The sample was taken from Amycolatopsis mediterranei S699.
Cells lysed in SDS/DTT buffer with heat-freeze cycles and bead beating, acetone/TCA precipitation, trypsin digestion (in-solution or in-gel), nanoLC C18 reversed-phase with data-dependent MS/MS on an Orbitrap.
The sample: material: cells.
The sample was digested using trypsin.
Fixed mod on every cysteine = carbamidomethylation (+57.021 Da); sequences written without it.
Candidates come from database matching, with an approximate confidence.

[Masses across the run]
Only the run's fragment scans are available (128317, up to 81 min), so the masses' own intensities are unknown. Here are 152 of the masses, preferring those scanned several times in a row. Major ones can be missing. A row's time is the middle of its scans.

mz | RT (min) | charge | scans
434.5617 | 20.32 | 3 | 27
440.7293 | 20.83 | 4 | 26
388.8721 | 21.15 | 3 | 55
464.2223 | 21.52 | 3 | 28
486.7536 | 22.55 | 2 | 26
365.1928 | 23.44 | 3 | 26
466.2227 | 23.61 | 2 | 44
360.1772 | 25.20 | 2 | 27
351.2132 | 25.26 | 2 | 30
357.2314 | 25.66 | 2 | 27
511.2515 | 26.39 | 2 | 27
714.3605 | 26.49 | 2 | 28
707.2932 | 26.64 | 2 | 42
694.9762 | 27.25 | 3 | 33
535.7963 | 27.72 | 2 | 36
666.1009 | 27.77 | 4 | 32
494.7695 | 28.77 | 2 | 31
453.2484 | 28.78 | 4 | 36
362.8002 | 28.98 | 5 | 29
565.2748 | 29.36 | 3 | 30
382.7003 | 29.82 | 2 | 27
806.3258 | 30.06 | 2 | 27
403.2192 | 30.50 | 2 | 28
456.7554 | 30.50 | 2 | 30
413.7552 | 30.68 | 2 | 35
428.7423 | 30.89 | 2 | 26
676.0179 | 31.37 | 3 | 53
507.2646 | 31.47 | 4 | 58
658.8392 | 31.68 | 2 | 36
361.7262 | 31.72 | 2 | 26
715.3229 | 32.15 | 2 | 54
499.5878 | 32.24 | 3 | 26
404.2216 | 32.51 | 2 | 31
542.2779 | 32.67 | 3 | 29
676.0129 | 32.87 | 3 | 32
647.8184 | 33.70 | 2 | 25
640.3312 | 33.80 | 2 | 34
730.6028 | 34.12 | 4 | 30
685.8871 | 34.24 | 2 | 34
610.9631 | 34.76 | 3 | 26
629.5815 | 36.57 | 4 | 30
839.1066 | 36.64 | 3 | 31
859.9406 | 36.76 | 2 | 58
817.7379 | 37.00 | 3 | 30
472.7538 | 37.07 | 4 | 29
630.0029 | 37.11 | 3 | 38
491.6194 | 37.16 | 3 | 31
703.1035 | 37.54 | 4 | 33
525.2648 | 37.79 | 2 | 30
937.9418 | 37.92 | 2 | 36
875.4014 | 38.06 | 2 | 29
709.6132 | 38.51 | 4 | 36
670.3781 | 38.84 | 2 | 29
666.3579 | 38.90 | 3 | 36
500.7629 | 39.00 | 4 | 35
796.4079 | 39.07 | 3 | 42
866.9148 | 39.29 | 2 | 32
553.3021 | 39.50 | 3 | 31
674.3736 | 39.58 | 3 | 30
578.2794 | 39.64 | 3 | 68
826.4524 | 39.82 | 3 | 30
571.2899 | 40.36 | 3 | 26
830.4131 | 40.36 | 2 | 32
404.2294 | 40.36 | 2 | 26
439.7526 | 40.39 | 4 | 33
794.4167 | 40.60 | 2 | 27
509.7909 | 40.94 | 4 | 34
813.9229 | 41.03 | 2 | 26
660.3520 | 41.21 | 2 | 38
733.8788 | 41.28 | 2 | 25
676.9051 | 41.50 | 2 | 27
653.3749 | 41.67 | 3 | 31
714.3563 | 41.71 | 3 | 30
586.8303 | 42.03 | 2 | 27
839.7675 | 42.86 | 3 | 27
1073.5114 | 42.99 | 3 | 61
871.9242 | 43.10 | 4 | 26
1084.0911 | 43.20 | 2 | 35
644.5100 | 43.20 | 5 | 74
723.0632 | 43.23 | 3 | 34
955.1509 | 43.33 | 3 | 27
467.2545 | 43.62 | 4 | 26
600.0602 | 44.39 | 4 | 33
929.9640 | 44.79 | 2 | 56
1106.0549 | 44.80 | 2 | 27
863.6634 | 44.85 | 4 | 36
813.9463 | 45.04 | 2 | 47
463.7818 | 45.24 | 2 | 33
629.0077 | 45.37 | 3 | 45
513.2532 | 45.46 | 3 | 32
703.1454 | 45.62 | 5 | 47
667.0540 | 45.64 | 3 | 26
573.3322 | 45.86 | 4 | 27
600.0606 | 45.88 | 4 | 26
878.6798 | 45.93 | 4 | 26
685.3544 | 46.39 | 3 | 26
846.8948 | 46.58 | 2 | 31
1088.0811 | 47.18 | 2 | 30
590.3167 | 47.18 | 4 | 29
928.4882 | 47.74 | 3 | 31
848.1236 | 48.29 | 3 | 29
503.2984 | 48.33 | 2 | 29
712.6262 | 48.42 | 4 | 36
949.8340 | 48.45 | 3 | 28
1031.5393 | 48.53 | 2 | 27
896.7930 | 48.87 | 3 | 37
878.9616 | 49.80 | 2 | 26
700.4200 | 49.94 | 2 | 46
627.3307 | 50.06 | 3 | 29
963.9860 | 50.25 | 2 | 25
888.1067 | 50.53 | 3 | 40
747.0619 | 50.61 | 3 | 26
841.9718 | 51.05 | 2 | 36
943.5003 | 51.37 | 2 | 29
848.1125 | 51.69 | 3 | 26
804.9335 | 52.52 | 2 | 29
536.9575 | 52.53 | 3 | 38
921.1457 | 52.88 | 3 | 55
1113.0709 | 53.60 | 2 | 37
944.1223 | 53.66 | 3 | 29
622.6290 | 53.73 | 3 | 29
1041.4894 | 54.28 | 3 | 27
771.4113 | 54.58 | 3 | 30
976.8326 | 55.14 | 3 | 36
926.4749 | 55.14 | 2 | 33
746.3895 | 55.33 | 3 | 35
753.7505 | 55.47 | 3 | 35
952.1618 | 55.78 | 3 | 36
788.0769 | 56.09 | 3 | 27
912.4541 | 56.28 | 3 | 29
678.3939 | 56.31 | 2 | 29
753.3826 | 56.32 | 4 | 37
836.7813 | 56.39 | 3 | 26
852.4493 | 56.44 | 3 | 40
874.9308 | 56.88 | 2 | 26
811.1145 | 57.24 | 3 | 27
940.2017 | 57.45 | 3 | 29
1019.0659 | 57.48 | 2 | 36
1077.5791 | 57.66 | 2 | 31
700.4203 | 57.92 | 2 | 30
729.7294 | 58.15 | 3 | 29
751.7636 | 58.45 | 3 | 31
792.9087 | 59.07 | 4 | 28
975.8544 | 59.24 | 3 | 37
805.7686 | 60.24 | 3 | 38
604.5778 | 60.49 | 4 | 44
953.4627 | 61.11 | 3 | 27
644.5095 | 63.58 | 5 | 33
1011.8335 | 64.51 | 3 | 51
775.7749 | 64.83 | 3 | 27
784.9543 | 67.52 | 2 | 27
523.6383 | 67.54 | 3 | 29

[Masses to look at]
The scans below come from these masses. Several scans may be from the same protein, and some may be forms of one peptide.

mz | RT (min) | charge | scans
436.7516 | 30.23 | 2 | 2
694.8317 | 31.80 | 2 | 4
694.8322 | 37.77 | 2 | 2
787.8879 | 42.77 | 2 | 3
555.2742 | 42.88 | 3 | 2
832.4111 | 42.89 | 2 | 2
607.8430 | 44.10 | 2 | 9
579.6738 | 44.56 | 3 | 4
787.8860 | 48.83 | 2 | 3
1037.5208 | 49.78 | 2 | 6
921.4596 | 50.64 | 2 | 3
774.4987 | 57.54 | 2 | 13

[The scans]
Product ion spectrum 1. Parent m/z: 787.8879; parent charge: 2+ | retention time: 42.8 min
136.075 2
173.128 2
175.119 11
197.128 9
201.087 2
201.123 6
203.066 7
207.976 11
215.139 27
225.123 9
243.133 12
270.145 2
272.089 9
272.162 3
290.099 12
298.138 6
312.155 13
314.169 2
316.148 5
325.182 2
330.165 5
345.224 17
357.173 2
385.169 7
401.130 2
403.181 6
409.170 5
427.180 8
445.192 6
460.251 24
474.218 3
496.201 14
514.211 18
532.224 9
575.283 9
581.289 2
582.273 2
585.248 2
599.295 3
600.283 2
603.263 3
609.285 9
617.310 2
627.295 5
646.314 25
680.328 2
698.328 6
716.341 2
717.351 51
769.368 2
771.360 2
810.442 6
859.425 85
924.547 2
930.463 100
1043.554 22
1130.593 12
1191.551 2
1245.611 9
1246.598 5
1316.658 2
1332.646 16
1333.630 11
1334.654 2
Candidates, best first:
1. ELSDSLAAAAADDAVR - 99%
Source protein: Enoyl-CoA hydratase (RAM_34200, A0A9R0UC17)
Annotated peaks:
internal LS-CO	173.128
y1+	175.119
internal LS	201.123
internal SD	203.066
a2+	215.139
b2-H2O+	225.123
b2+	243.133
internal SDS-H2O	272.089
internal SLA	272.162
internal SDS	290.099
internal LSD-H2O	298.138
b3-H2O+	312.155
internal LSD	316.148
b3+	330.165
y3+	345.224
internal LSDS	403.181
b4-H2O+	427.180
b4+	445.192
y4+	460.251
b5-H2O+	514.211
b5+	532.224
y5+	575.283
b6-H2O+	627.295
y6+	646.314
b7-H2O+	698.328
b7+	716.341
y7+	717.351
b8-H2O+	769.368
y8-NH3+	771.360
y9+	859.425
y10+	930.463
y11+	1043.554
y13+	1245.611
y14+	1332.646

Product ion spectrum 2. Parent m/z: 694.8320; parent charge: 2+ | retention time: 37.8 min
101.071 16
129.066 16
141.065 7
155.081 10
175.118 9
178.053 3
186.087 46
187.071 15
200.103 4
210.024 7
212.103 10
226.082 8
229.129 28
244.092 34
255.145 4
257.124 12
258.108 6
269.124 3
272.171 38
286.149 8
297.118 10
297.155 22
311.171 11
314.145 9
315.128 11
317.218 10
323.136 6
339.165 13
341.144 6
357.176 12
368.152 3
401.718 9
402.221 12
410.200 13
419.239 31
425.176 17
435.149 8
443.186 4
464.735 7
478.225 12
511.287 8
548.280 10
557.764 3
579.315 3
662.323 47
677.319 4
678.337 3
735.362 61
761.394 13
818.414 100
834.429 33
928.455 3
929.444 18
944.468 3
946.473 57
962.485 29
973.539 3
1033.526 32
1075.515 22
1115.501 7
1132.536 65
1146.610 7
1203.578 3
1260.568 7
Candidates, best first:
1. GAGAGEQGVNEFPR - 99%
Source protein: Enoyl-CoA hydratase (RAM_34200, A0A9R0UC17)
Annotated peaks:
a2+	101.071
b2+	129.066
y1+	175.118
b3+	186.087
internal GE	187.071
internal AGA	200.103
internal NE-H2O	226.082
a4+	229.129
internal NE	244.092
y2-NH3+	255.145
b4+	257.124
internal EQ	258.108
y2+	272.171
a5+	286.149
internal GEQ-H2O	297.118
b5+	314.145
internal GEQ	315.128
y3+	419.239
b6-H2O+	425.176
b6+	443.186
y8-H2O++	464.735
y4+	548.280
y10-H2O++	557.764
y5+	662.323
y6+	761.394
y7+	818.414
y8-H2O+	928.455
y8-NH3+	929.444
y8+	946.473
y9+	1075.515
y10-NH3+	1115.501
y10+	1132.536
y11+	1203.578

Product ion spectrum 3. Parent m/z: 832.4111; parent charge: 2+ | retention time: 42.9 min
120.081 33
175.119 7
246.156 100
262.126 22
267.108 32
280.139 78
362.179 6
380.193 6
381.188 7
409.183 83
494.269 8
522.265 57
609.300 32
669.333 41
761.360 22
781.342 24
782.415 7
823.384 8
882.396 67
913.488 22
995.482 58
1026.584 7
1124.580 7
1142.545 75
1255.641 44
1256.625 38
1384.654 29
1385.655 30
Candidates, best first:
1. AAHELFLTGDTFDAR - 99%
Source protein: Enoyl-CoA hydratase (RAM_34200, A0A9R0UC17)
Annotated peaks:
Imm-F	120.081
y1+	175.119
y2+	246.156
b3-H2O+	262.126
internal HE	267.108
b3+	280.139
internal HEL-H2O	362.179
internal HEL	380.193
a4+	381.188
b4+	409.183
a5+	494.269
b5+	522.265
y5+	609.300
b6+	669.333
y13++	761.360
y7+	781.342
b7+	782.415
y8+	882.396
y9+	995.482
y10+	1142.545
y11+	1255.641
y12+	1384.654
y12+ iso1	1385.655

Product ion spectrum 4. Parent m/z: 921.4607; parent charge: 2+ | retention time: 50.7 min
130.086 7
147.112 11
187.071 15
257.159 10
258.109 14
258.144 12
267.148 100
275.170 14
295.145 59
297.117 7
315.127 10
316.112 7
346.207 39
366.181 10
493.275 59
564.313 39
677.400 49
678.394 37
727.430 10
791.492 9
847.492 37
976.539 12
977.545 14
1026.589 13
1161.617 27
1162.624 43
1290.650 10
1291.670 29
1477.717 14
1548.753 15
Candidates, best first:
1. FFAGEEGQEGILAFAQK - 99%
Source protein: Enoyl-CoA hydratase (RAM_34200, A0A9R0UC17)
Annotated peaks:
y1-NH3+	130.086
y1+	147.112
internal GE	187.071
y2-H2O+	257.159
internal QE	258.109
y2-NH3+	258.144
a2+	267.148
y2+	275.170
b2+	295.145
internal EGQ-H2O	297.117
internal EGQ	315.127
internal GEE	316.112
y3+	346.207
b3+	366.181
y4+	493.275
y5+	564.313
y6+	677.400
y8+	847.492
y9+	976.539
y9+ iso1	977.545
y11+	1161.617
y12+	1290.650

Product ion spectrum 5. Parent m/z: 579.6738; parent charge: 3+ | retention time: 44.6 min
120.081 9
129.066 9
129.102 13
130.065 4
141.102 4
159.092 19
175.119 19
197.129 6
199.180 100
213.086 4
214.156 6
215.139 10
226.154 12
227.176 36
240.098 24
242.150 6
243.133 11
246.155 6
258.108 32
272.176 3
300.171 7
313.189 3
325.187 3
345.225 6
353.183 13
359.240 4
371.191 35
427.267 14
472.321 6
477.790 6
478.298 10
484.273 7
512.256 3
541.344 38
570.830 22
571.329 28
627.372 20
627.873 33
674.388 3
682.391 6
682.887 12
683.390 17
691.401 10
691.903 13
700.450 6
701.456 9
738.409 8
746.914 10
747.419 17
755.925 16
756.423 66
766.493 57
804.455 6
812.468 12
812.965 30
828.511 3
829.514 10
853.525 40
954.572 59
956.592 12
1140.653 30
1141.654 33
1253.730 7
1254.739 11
Candidates, best first:
1. ILEQLWTSPKPVVAR - 99%
Source protein: Enoyl-CoA hydratase (RAM_34200, A0A9R0UC17)
Annotated peaks:
Imm-W	159.092
y1+	175.119
internal PV	197.129
a2+	199.180
internal QL-CO	214.156
internal LE-CO	215.139
internal PK	226.154
b2+	227.176
internal EQ-H2O	240.098
internal QL	242.150
internal LE	243.133
y2+	246.155
internal EQ	258.108
internal LW-CO	272.176
internal LW	300.171
internal SPK	313.189
y3+	345.225
internal LEQ-H2O	353.183
internal LEQ	371.191
y8++	427.267
y9++	477.790
b4+	484.273
y5+	541.344
y10++	570.830
y10++ iso1	571.329
y11++	627.372
y12-H2O++	682.391
y12-NH3++	682.887
y12-NH3++ iso1	683.390
y12++	691.401
y12++ iso1	691.903
y13-H2O++	746.914
y13-H2O++ iso1	747.419
y13++	755.925
y7+	766.493
y14++	812.468
y8+	853.525
y9+	954.572
y10+	1140.653
y10+ iso1	1141.654
y11+	1253.730
y11+ iso1	1254.739

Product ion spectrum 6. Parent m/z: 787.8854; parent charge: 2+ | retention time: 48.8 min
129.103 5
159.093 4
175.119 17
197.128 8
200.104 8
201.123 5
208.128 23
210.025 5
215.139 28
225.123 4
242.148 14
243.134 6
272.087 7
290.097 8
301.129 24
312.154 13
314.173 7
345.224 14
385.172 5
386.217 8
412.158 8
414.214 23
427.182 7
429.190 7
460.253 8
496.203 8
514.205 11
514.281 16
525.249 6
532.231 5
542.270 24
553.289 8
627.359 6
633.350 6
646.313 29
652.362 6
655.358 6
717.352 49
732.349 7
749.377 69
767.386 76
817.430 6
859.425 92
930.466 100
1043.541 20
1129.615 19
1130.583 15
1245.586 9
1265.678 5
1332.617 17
Same precursor as scan 1, but 6 min later. Shared peaks include that scan's y4+, y6+, y7+, y9+, y10+, y11+, y13+ and y14+.
Candidates, best first:
1. ELSDSLAAAAADDAVR - 99%
Source protein: Enoyl-CoA hydratase (RAM_34200, A0A9R0UC17)
Annotated peaks:
y1+	175.119
internal LS	201.123
a2+	215.139
b2-H2O+	225.123
b2+	243.134
internal SDS-H2O	272.087
internal SDS	290.097
b3-H2O+	312.154
y3+	345.224
b4-H2O+	427.182
y4+	460.253
b5-H2O+	514.205
b5+	532.231
y6+	646.313
y7+	717.352
y9+	859.425
y10+	930.466
y11+	1043.541
y12+	1130.583
y13+	1245.586
y14+	1332.617

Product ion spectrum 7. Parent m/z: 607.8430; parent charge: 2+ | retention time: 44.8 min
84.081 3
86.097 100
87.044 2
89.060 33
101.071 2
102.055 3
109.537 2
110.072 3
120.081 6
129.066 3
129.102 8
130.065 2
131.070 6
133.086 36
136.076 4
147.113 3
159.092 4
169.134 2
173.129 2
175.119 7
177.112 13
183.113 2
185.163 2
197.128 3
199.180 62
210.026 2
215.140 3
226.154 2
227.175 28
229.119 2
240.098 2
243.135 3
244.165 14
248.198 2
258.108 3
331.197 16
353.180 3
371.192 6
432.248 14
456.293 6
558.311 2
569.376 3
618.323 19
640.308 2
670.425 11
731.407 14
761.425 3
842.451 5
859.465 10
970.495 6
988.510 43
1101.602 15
Compared with scan 5, the neutral mass is about 522.33 Da lighter. Shared peaks include that scan's b2+. Moved by the same mass: scan 5's y7+ to 244.165 (y2+ here), y8+ to 331.197 (y3+ here), y9+ to 432.248 (y4+ here), y10+ to 618.323 (y5+ here), y11+ to 731.407 (y6+ here).
Candidates, best first:
1. ILEQLWTSPK - 99%
Source protein: Enoyl-CoA hydratase (RAM_34200, A0A9R0UC17)
Annotated peaks:
Imm-K-NH3	84.081
Imm-L/I	86.097
Imm-Q	101.071
Imm-E	102.055
y1-H2O+	129.102
y1+	147.113
Imm-W	159.092
a2+	199.180
internal LE-CO	215.140
y2-H2O+	226.154
b2+	227.175
internal EQ-H2O	240.098
internal LE	243.135
y2+	244.165
internal EQ	258.108
y3+	331.197
internal LEQ-H2O	353.180
internal LEQ	371.192
y4+	432.248
y5+	618.323
y6+	731.407
y7+	859.465
y8-H2O+	970.495
y8+	988.510
y9+	1101.602

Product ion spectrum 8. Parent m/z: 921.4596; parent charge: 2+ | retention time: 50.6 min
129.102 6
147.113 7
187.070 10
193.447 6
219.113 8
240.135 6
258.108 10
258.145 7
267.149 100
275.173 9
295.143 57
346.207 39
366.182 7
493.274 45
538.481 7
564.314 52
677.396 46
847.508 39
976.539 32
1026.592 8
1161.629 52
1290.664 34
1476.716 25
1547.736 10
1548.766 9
The same precursor as scan 4 and at about the same time. Recurring here: scan 4's y3+, y4+, y5+, y6+, y8+, y9+, y11+ and y12+.
Candidates, best first:
1. FFAGEEGQEGILAFAQK - 99%
Source protein: Enoyl-CoA hydratase (RAM_34200, A0A9R0UC17)
Annotated peaks:
y1-H2O+	129.102
y1+	147.113
internal GE	187.070
internal FA	219.113
internal QE	258.108
y2-NH3+	258.145
a2+	267.149
y2+	275.173
b2+	295.143
y3+	346.207
b3+	366.182
y4+	493.274
y5+	564.314
y6+	677.396
y8+	847.508
y9+	976.539
y11+	1161.629
y12+	1290.664
y14+	1476.716

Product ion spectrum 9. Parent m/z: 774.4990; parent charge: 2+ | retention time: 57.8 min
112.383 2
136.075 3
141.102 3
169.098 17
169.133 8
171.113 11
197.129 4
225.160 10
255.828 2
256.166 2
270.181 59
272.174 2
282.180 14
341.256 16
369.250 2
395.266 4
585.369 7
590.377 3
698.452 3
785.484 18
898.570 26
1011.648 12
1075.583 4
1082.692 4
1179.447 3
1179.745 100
Candidates, best first:
1. IGVVPAIISLTVLPR - 99%
Source protein: Enoyl-CoA hydratase (RAM_34200, A0A9R0UC17)
Annotated peaks:
internal PA-CO	141.102
internal PA	169.098
internal VP-CO	169.133
b2+	171.113
internal VP	197.129
internal GVV	256.166
b3+	270.181
y2+	272.174
internal PAI	282.180
a4+	341.256
b4+	369.250
internal PAII	395.266
y5+	585.369
y11++	590.377
y6+	698.452
y7+	785.484
y8+	898.570
y9+	1011.648
y10+	1082.692
y11+	1179.745

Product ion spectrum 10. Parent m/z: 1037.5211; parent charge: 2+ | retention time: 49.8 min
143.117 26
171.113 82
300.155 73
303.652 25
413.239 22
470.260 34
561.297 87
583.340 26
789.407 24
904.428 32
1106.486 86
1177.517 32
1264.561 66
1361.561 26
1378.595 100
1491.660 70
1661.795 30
Candidates, best first:
1. AVEIGLLNSASDDLDGEVTR - 99%
Source protein: Enoyl-CoA hydratase (RAM_34200, A0A9R0UC17)
Annotated peaks:
a2+	143.117
b2+	171.113
b3+	300.155
b4+	413.239
b5+	470.260
y5+	561.297
b6+	583.340
y7+	789.407
y8+	904.428
y10+	1106.486
y11+	1177.517
y12+	1264.561
y13-NH3+	1361.561
y13+	1378.595
y16+	1661.795

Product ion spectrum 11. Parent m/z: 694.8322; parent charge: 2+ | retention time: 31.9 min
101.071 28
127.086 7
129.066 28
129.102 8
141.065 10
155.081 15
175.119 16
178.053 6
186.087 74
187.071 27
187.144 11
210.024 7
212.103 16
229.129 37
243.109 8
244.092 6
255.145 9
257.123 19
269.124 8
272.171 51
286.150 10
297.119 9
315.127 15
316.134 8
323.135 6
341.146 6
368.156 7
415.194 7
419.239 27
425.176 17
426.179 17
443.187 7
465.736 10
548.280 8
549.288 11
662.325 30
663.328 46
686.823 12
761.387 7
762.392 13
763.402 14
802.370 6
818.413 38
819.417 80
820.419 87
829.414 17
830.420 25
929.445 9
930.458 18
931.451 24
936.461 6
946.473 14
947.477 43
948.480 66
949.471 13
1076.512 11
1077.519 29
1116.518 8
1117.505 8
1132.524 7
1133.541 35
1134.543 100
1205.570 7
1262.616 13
Same precursor as scan 2, but 6 min earlier. Shared peaks include scan 2's y2+, y3+, y4+, y5+, y6+, y7+, y8+ and y10+.
Candidates, best first:
1. GAGAGEQGVNEFPR - 99%
Source protein: Enoyl-CoA hydratase (RAM_34200, A0A9R0UC17)
Annotated peaks:
a2+	101.071
b2+	129.066
y1+	175.119
b3+	186.087
a4+	229.129
y2-NH3+	255.145
b4+	257.123
y2+	272.171
internal GEQ-H2O	297.119
internal GEQ	315.127
a6+	415.194
y3+	419.239
b6-H2O+	425.176
b6+	443.187
y4+	548.280
y5+	662.325
y6+	761.387
y7+	818.413
y8-NH3+	929.445
y8+	946.473
y10+	1132.524

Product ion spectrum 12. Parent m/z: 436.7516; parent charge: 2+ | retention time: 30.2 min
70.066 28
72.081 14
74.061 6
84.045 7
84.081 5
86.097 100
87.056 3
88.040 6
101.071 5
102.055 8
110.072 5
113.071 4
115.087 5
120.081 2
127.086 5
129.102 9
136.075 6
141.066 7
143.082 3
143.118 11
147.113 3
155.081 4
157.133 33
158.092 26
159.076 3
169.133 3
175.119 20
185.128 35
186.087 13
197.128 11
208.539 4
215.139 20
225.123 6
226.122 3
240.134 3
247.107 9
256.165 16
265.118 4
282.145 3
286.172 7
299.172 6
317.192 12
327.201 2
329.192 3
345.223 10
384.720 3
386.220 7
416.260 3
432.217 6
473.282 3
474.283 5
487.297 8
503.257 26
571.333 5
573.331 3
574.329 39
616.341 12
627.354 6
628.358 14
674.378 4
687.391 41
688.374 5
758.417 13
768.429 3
Candidates, best first:
1. NALSAQLR - 95%
Source protein: Enoyl-CoA hydratase (RAM_34200, A0A9R0UC17)
Annotated peaks:
Imm-Q-NH3	84.045
Imm-L/I	86.097
a1+	87.056
Imm-Q	101.071
a2+	158.092
y1+	175.119
b2+	186.087
b3-NH3+	282.145
b3+	299.172
y3+	416.260
y4+	487.297
y5+	574.329

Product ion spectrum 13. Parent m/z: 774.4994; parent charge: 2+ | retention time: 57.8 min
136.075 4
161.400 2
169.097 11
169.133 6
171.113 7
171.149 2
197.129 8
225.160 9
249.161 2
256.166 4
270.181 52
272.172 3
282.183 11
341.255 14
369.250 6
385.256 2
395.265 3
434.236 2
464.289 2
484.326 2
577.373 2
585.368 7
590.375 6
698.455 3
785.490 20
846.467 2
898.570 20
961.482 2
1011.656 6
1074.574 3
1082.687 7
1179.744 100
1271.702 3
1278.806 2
The same precursor as scan 9 and at about the same time. Shared peaks include scan 9's y5+, y6+, y7+, y8+, y9+, y10+, y11+ and y11++.
Candidates, best first:
1. IGVVPAIISLTVLPR - 99%
Source protein: Enoyl-CoA hydratase (RAM_34200, A0A9R0UC17)
Annotated peaks:
internal PA	169.097
internal VP-CO	169.133
b2+	171.113
internal VP	197.129
internal GVV	256.166
b3+	270.181
y2+	272.172
internal PAI	282.183
a4+	341.255
b4+	369.250
y3+	385.256
internal PAII	395.265
y4+	484.326
y5+	585.368
y11++	590.375
y6+	698.455
y7+	785.490
y8+	898.570
y9+	1011.656
y10+	1082.687
y11+	1179.744
y12+	1278.806

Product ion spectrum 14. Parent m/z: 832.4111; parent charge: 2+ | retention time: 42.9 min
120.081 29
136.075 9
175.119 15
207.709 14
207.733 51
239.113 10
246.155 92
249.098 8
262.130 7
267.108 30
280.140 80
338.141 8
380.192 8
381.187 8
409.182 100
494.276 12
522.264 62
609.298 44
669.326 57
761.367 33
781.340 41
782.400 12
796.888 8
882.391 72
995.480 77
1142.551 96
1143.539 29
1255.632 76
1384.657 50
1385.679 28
The same precursor as scan 3 and at about the same time. Recurring here: scan 3's y5+, y7+, y8+, y9+, y10+, y11+, y12+ and y13++.
Candidates, best first:
1. AAHELFLTGDTFDAR - 99%
Source protein: Enoyl-CoA hydratase (RAM_34200, A0A9R0UC17)
Annotated peaks:
Imm-F	120.081
y1+	175.119
internal HE-CO	239.113
y2+	246.155
internal HE-H2O	249.098
b3-H2O+	262.130
internal HE	267.108
b3+	280.140
internal HEL	380.192
a4+	381.187
b4+	409.182
b5+	522.264
y5+	609.298
b6+	669.326
y13++	761.367
y7+	781.340
y14++	796.888
y8+	882.391
y9+	995.480
y10+	1142.551
y11+	1255.632
y12+	1384.657

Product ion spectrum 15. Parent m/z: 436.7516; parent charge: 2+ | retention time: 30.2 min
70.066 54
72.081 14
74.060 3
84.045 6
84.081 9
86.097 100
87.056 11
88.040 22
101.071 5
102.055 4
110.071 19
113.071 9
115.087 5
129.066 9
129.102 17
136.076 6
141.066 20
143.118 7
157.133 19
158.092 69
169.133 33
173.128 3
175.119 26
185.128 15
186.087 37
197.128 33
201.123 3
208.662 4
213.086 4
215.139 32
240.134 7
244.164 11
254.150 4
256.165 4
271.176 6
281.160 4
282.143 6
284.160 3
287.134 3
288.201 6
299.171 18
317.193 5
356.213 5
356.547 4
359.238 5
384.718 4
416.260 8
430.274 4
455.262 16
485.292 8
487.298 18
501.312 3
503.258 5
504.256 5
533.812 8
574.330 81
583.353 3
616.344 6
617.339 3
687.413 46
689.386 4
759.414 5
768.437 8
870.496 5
Same precursor as scan 12 and at about the same time. Recurring here: scan 12's b2+, b3+, y1+, y3+, y4+ and y5+.
Candidates, best first:
1. NALSAQLR - 99%
Source protein: Enoyl-CoA hydratase (RAM_34200, A0A9R0UC17)
Annotated peaks:
Imm-Q-NH3	84.045
Imm-L/I	86.097
a1+	87.056
Imm-Q	101.071
internal AL-CO	157.133
a2+	158.092
internal LS-CO	173.128
y1+	175.119
internal AL	185.128
b2+	186.087
internal LS	201.123
a3+	271.176
b3-H2O+	281.160
b3-NH3+	282.143
internal SAQ	287.134
y2+	288.201
b3+	299.171
y3+	416.260
y4+	487.298
y5+	574.330
y6+	687.413

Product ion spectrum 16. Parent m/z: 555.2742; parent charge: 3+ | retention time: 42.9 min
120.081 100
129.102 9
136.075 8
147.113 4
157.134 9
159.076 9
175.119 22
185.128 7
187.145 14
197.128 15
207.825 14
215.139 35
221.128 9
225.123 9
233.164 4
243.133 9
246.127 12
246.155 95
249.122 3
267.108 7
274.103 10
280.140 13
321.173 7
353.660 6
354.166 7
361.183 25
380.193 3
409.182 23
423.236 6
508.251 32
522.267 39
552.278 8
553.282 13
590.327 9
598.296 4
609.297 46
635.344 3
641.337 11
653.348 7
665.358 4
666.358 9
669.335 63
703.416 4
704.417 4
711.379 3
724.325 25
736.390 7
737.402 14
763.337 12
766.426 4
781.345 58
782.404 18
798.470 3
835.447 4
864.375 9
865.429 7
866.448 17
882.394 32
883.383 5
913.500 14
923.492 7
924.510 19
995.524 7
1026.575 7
Same neutral mass as scan 3, in a different charge state and at about the same time. Shared peaks include scan 3's b4+, b5+, b6+, y1+, y2+, y5+, y7+ and y8+.
Candidates, best first:
1. AAHELFLTGDTFDAR - 99%
Source protein: Enoyl-CoA hydratase (RAM_34200, A0A9R0UC17)
Annotated peaks:
Imm-F	120.081
internal TG	159.076
y1+	175.119
internal LT-CO	187.145
internal LT-H2O	197.128
internal LT	215.139
internal TF-CO	221.128
internal EL-H2O	225.123
internal EL	243.133
y2+	246.155
internal TF	249.122
internal HE	267.108
internal TGD	274.103
b3+	280.140
y6-H2O++	353.660
y3+	361.183
internal HEL	380.193
b4+	409.182
y4+	508.251
b5+	522.267
y5+	609.297
a6+	641.337
b6+	669.335
y6+	724.325
y7-H2O+	763.337
y7+	781.345
y8+	882.394

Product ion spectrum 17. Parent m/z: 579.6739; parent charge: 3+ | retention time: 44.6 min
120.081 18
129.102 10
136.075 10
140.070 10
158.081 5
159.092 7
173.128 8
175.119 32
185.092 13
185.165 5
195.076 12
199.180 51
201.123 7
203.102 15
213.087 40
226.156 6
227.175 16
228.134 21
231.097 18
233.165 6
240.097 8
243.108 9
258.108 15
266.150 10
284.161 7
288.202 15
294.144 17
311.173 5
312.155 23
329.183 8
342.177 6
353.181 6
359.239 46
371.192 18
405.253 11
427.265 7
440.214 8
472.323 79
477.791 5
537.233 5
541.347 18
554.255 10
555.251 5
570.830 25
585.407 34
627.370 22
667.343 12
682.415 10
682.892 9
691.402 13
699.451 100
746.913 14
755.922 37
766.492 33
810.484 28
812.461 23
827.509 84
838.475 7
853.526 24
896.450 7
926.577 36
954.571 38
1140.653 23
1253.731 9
The same precursor as scan 5 and at about the same time. The peaks in common include that scan's y9++, y10+, y10++, y11+, y11++, y12++, y13++ and y14++.
Candidates, best first:
1. ILEQLWTSPKPVVAR - 99%
Source protein: Enoyl-CoA hydratase (RAM_34200, A0A9R0UC17)
Annotated peaks:
Imm-W	159.092
y1+	175.119
a2+	199.180
b2+	227.175
internal LEQ-H2O	353.181
internal LEQ	371.192
y8++	427.265
y9++	477.791
y5+	541.347
y10++	570.830
y11++	627.370
y12-NH3++	682.892
y12++	691.402
y13-H2O++	746.913
y13++	755.922
y7+	766.492
y14++	812.461
y8+	853.526
y9+	954.571
y10+	1140.653
y11+	1253.731
Likely co-fragmented peptide: ETVQNILALR [z=2] - b2+ 231.097, y2+ 288.202, y3+ 359.239, y4+ 472.323, y5+ 585.407, y6+ 699.451, y7+ 827.509, y8+ 926.577

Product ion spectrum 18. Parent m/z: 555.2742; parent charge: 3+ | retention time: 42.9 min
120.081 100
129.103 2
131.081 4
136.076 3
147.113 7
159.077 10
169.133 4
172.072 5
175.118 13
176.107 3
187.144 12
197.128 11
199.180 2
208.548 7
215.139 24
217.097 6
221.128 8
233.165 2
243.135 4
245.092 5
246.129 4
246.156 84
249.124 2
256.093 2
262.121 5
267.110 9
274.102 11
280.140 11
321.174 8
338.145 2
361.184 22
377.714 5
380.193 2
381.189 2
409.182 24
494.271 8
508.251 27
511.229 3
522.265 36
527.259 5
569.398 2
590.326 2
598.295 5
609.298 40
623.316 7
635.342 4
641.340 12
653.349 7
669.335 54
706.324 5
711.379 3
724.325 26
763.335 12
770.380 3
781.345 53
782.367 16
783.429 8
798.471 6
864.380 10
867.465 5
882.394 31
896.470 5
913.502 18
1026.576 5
Same precursor as scan 16 and at about the same time. Recurring here: scan 16's y1+, y2+, y3+, y4+, y5+, y6+, y7+ and y8+.
Candidates, best first:
1. AAHELFLTGDTFDAR - 99%
Source protein: Enoyl-CoA hydratase (RAM_34200, A0A9R0UC17)
Annotated peaks:
Imm-F	120.081
internal TG-CO	131.081
internal TG	159.077
y1+	175.118
internal LT-CO	187.144
internal LT-H2O	197.128
internal LT	215.139
internal TF-CO	221.128
internal EL	243.135
y2+	246.156
internal TF	249.124
internal TGD-H2O	256.093
internal HE	267.110
internal TGD	274.102
b3+	280.140
internal AHE	338.145
y3+	361.184
internal HEL	380.193
a4+	381.189
b4+	409.182
a5+	494.271
y4+	508.251
b5+	522.265
internal HELF	527.259
y5+	609.298
a6+	641.340
b6+	669.335
y6+	724.325
y7-H2O+	763.335
y7+	781.345
y8-H2O+	864.380
y8+	882.394

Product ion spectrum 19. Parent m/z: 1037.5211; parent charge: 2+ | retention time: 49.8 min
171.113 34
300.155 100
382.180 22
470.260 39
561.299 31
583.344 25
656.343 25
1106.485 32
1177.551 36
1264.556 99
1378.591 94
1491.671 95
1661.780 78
Same precursor as scan 10 and at about the same time. The peaks in common include scan 10's b3+, b5+, b6+, y5+, y10+, y12+, y13+ and y16+.
Candidates, best first:
1. AVEIGLLNSASDDLDGEVTR - 99%
Source protein: Enoyl-CoA hydratase (RAM_34200, A0A9R0UC17)
Annotated peaks:
b2+	171.113
b3+	300.155
b5+	470.260
y5+	561.299
b6+	583.344
y10+	1106.485
y11+	1177.551
y12+	1264.556
y13+	1378.591
y14+	1491.671
y16+	1661.780

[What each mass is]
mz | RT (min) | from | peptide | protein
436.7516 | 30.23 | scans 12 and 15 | NALSAQLR | Enoyl-CoA hydratase (A0A9R0UC17)
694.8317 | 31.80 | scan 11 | GAGAGEQGVNEFPR | Enoyl-CoA hydratase (A0A9R0UC17)
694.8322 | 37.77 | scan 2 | GAGAGEQGVNEFPR | Enoyl-CoA hydratase (A0A9R0UC17)
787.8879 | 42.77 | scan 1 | ELSDSLAAAAADDAVR | Enoyl-CoA hydratase (A0A9R0UC17)
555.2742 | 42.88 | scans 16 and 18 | AAHELFLTGDTFDAR | Enoyl-CoA hydratase (A0A9R0UC17)
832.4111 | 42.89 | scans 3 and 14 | AAHELFLTGDTFDAR | Enoyl-CoA hydratase (A0A9R0UC17)
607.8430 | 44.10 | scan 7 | ILEQLWTSPK | Enoyl-CoA hydratase (A0A9R0UC17)
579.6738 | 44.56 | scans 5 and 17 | ILEQLWTSPKPVVAR | Enoyl-CoA hydratase (A0A9R0UC17)
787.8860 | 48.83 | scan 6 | ELSDSLAAAAADDAVR | Enoyl-CoA hydratase (A0A9R0UC17)
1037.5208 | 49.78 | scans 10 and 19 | AVEIGLLNSASDDLDGEVTR | Enoyl-CoA hydratase (A0A9R0UC17)
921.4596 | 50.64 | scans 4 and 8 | FFAGEEGQEGILAFAQK | Enoyl-CoA hydratase (A0A9R0UC17)
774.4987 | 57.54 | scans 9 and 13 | IGVVPAIISLTVLPR | Enoyl-CoA hydratase (A0A9R0UC17)

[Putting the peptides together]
- Scans 1, 2, 3, 4, 5, 6, 7, 8, 9, 10, 11, 12, 13, 14, 15, 16, 17, 18 and 19: 9 peptides of Enoyl-CoA hydratase (RAM_34200, A0A9R0UC17). These scans cover residues 26-33, 35-50, 72-100, 134-148, 153-167, 169-188 and 230-246 of its 255 residues.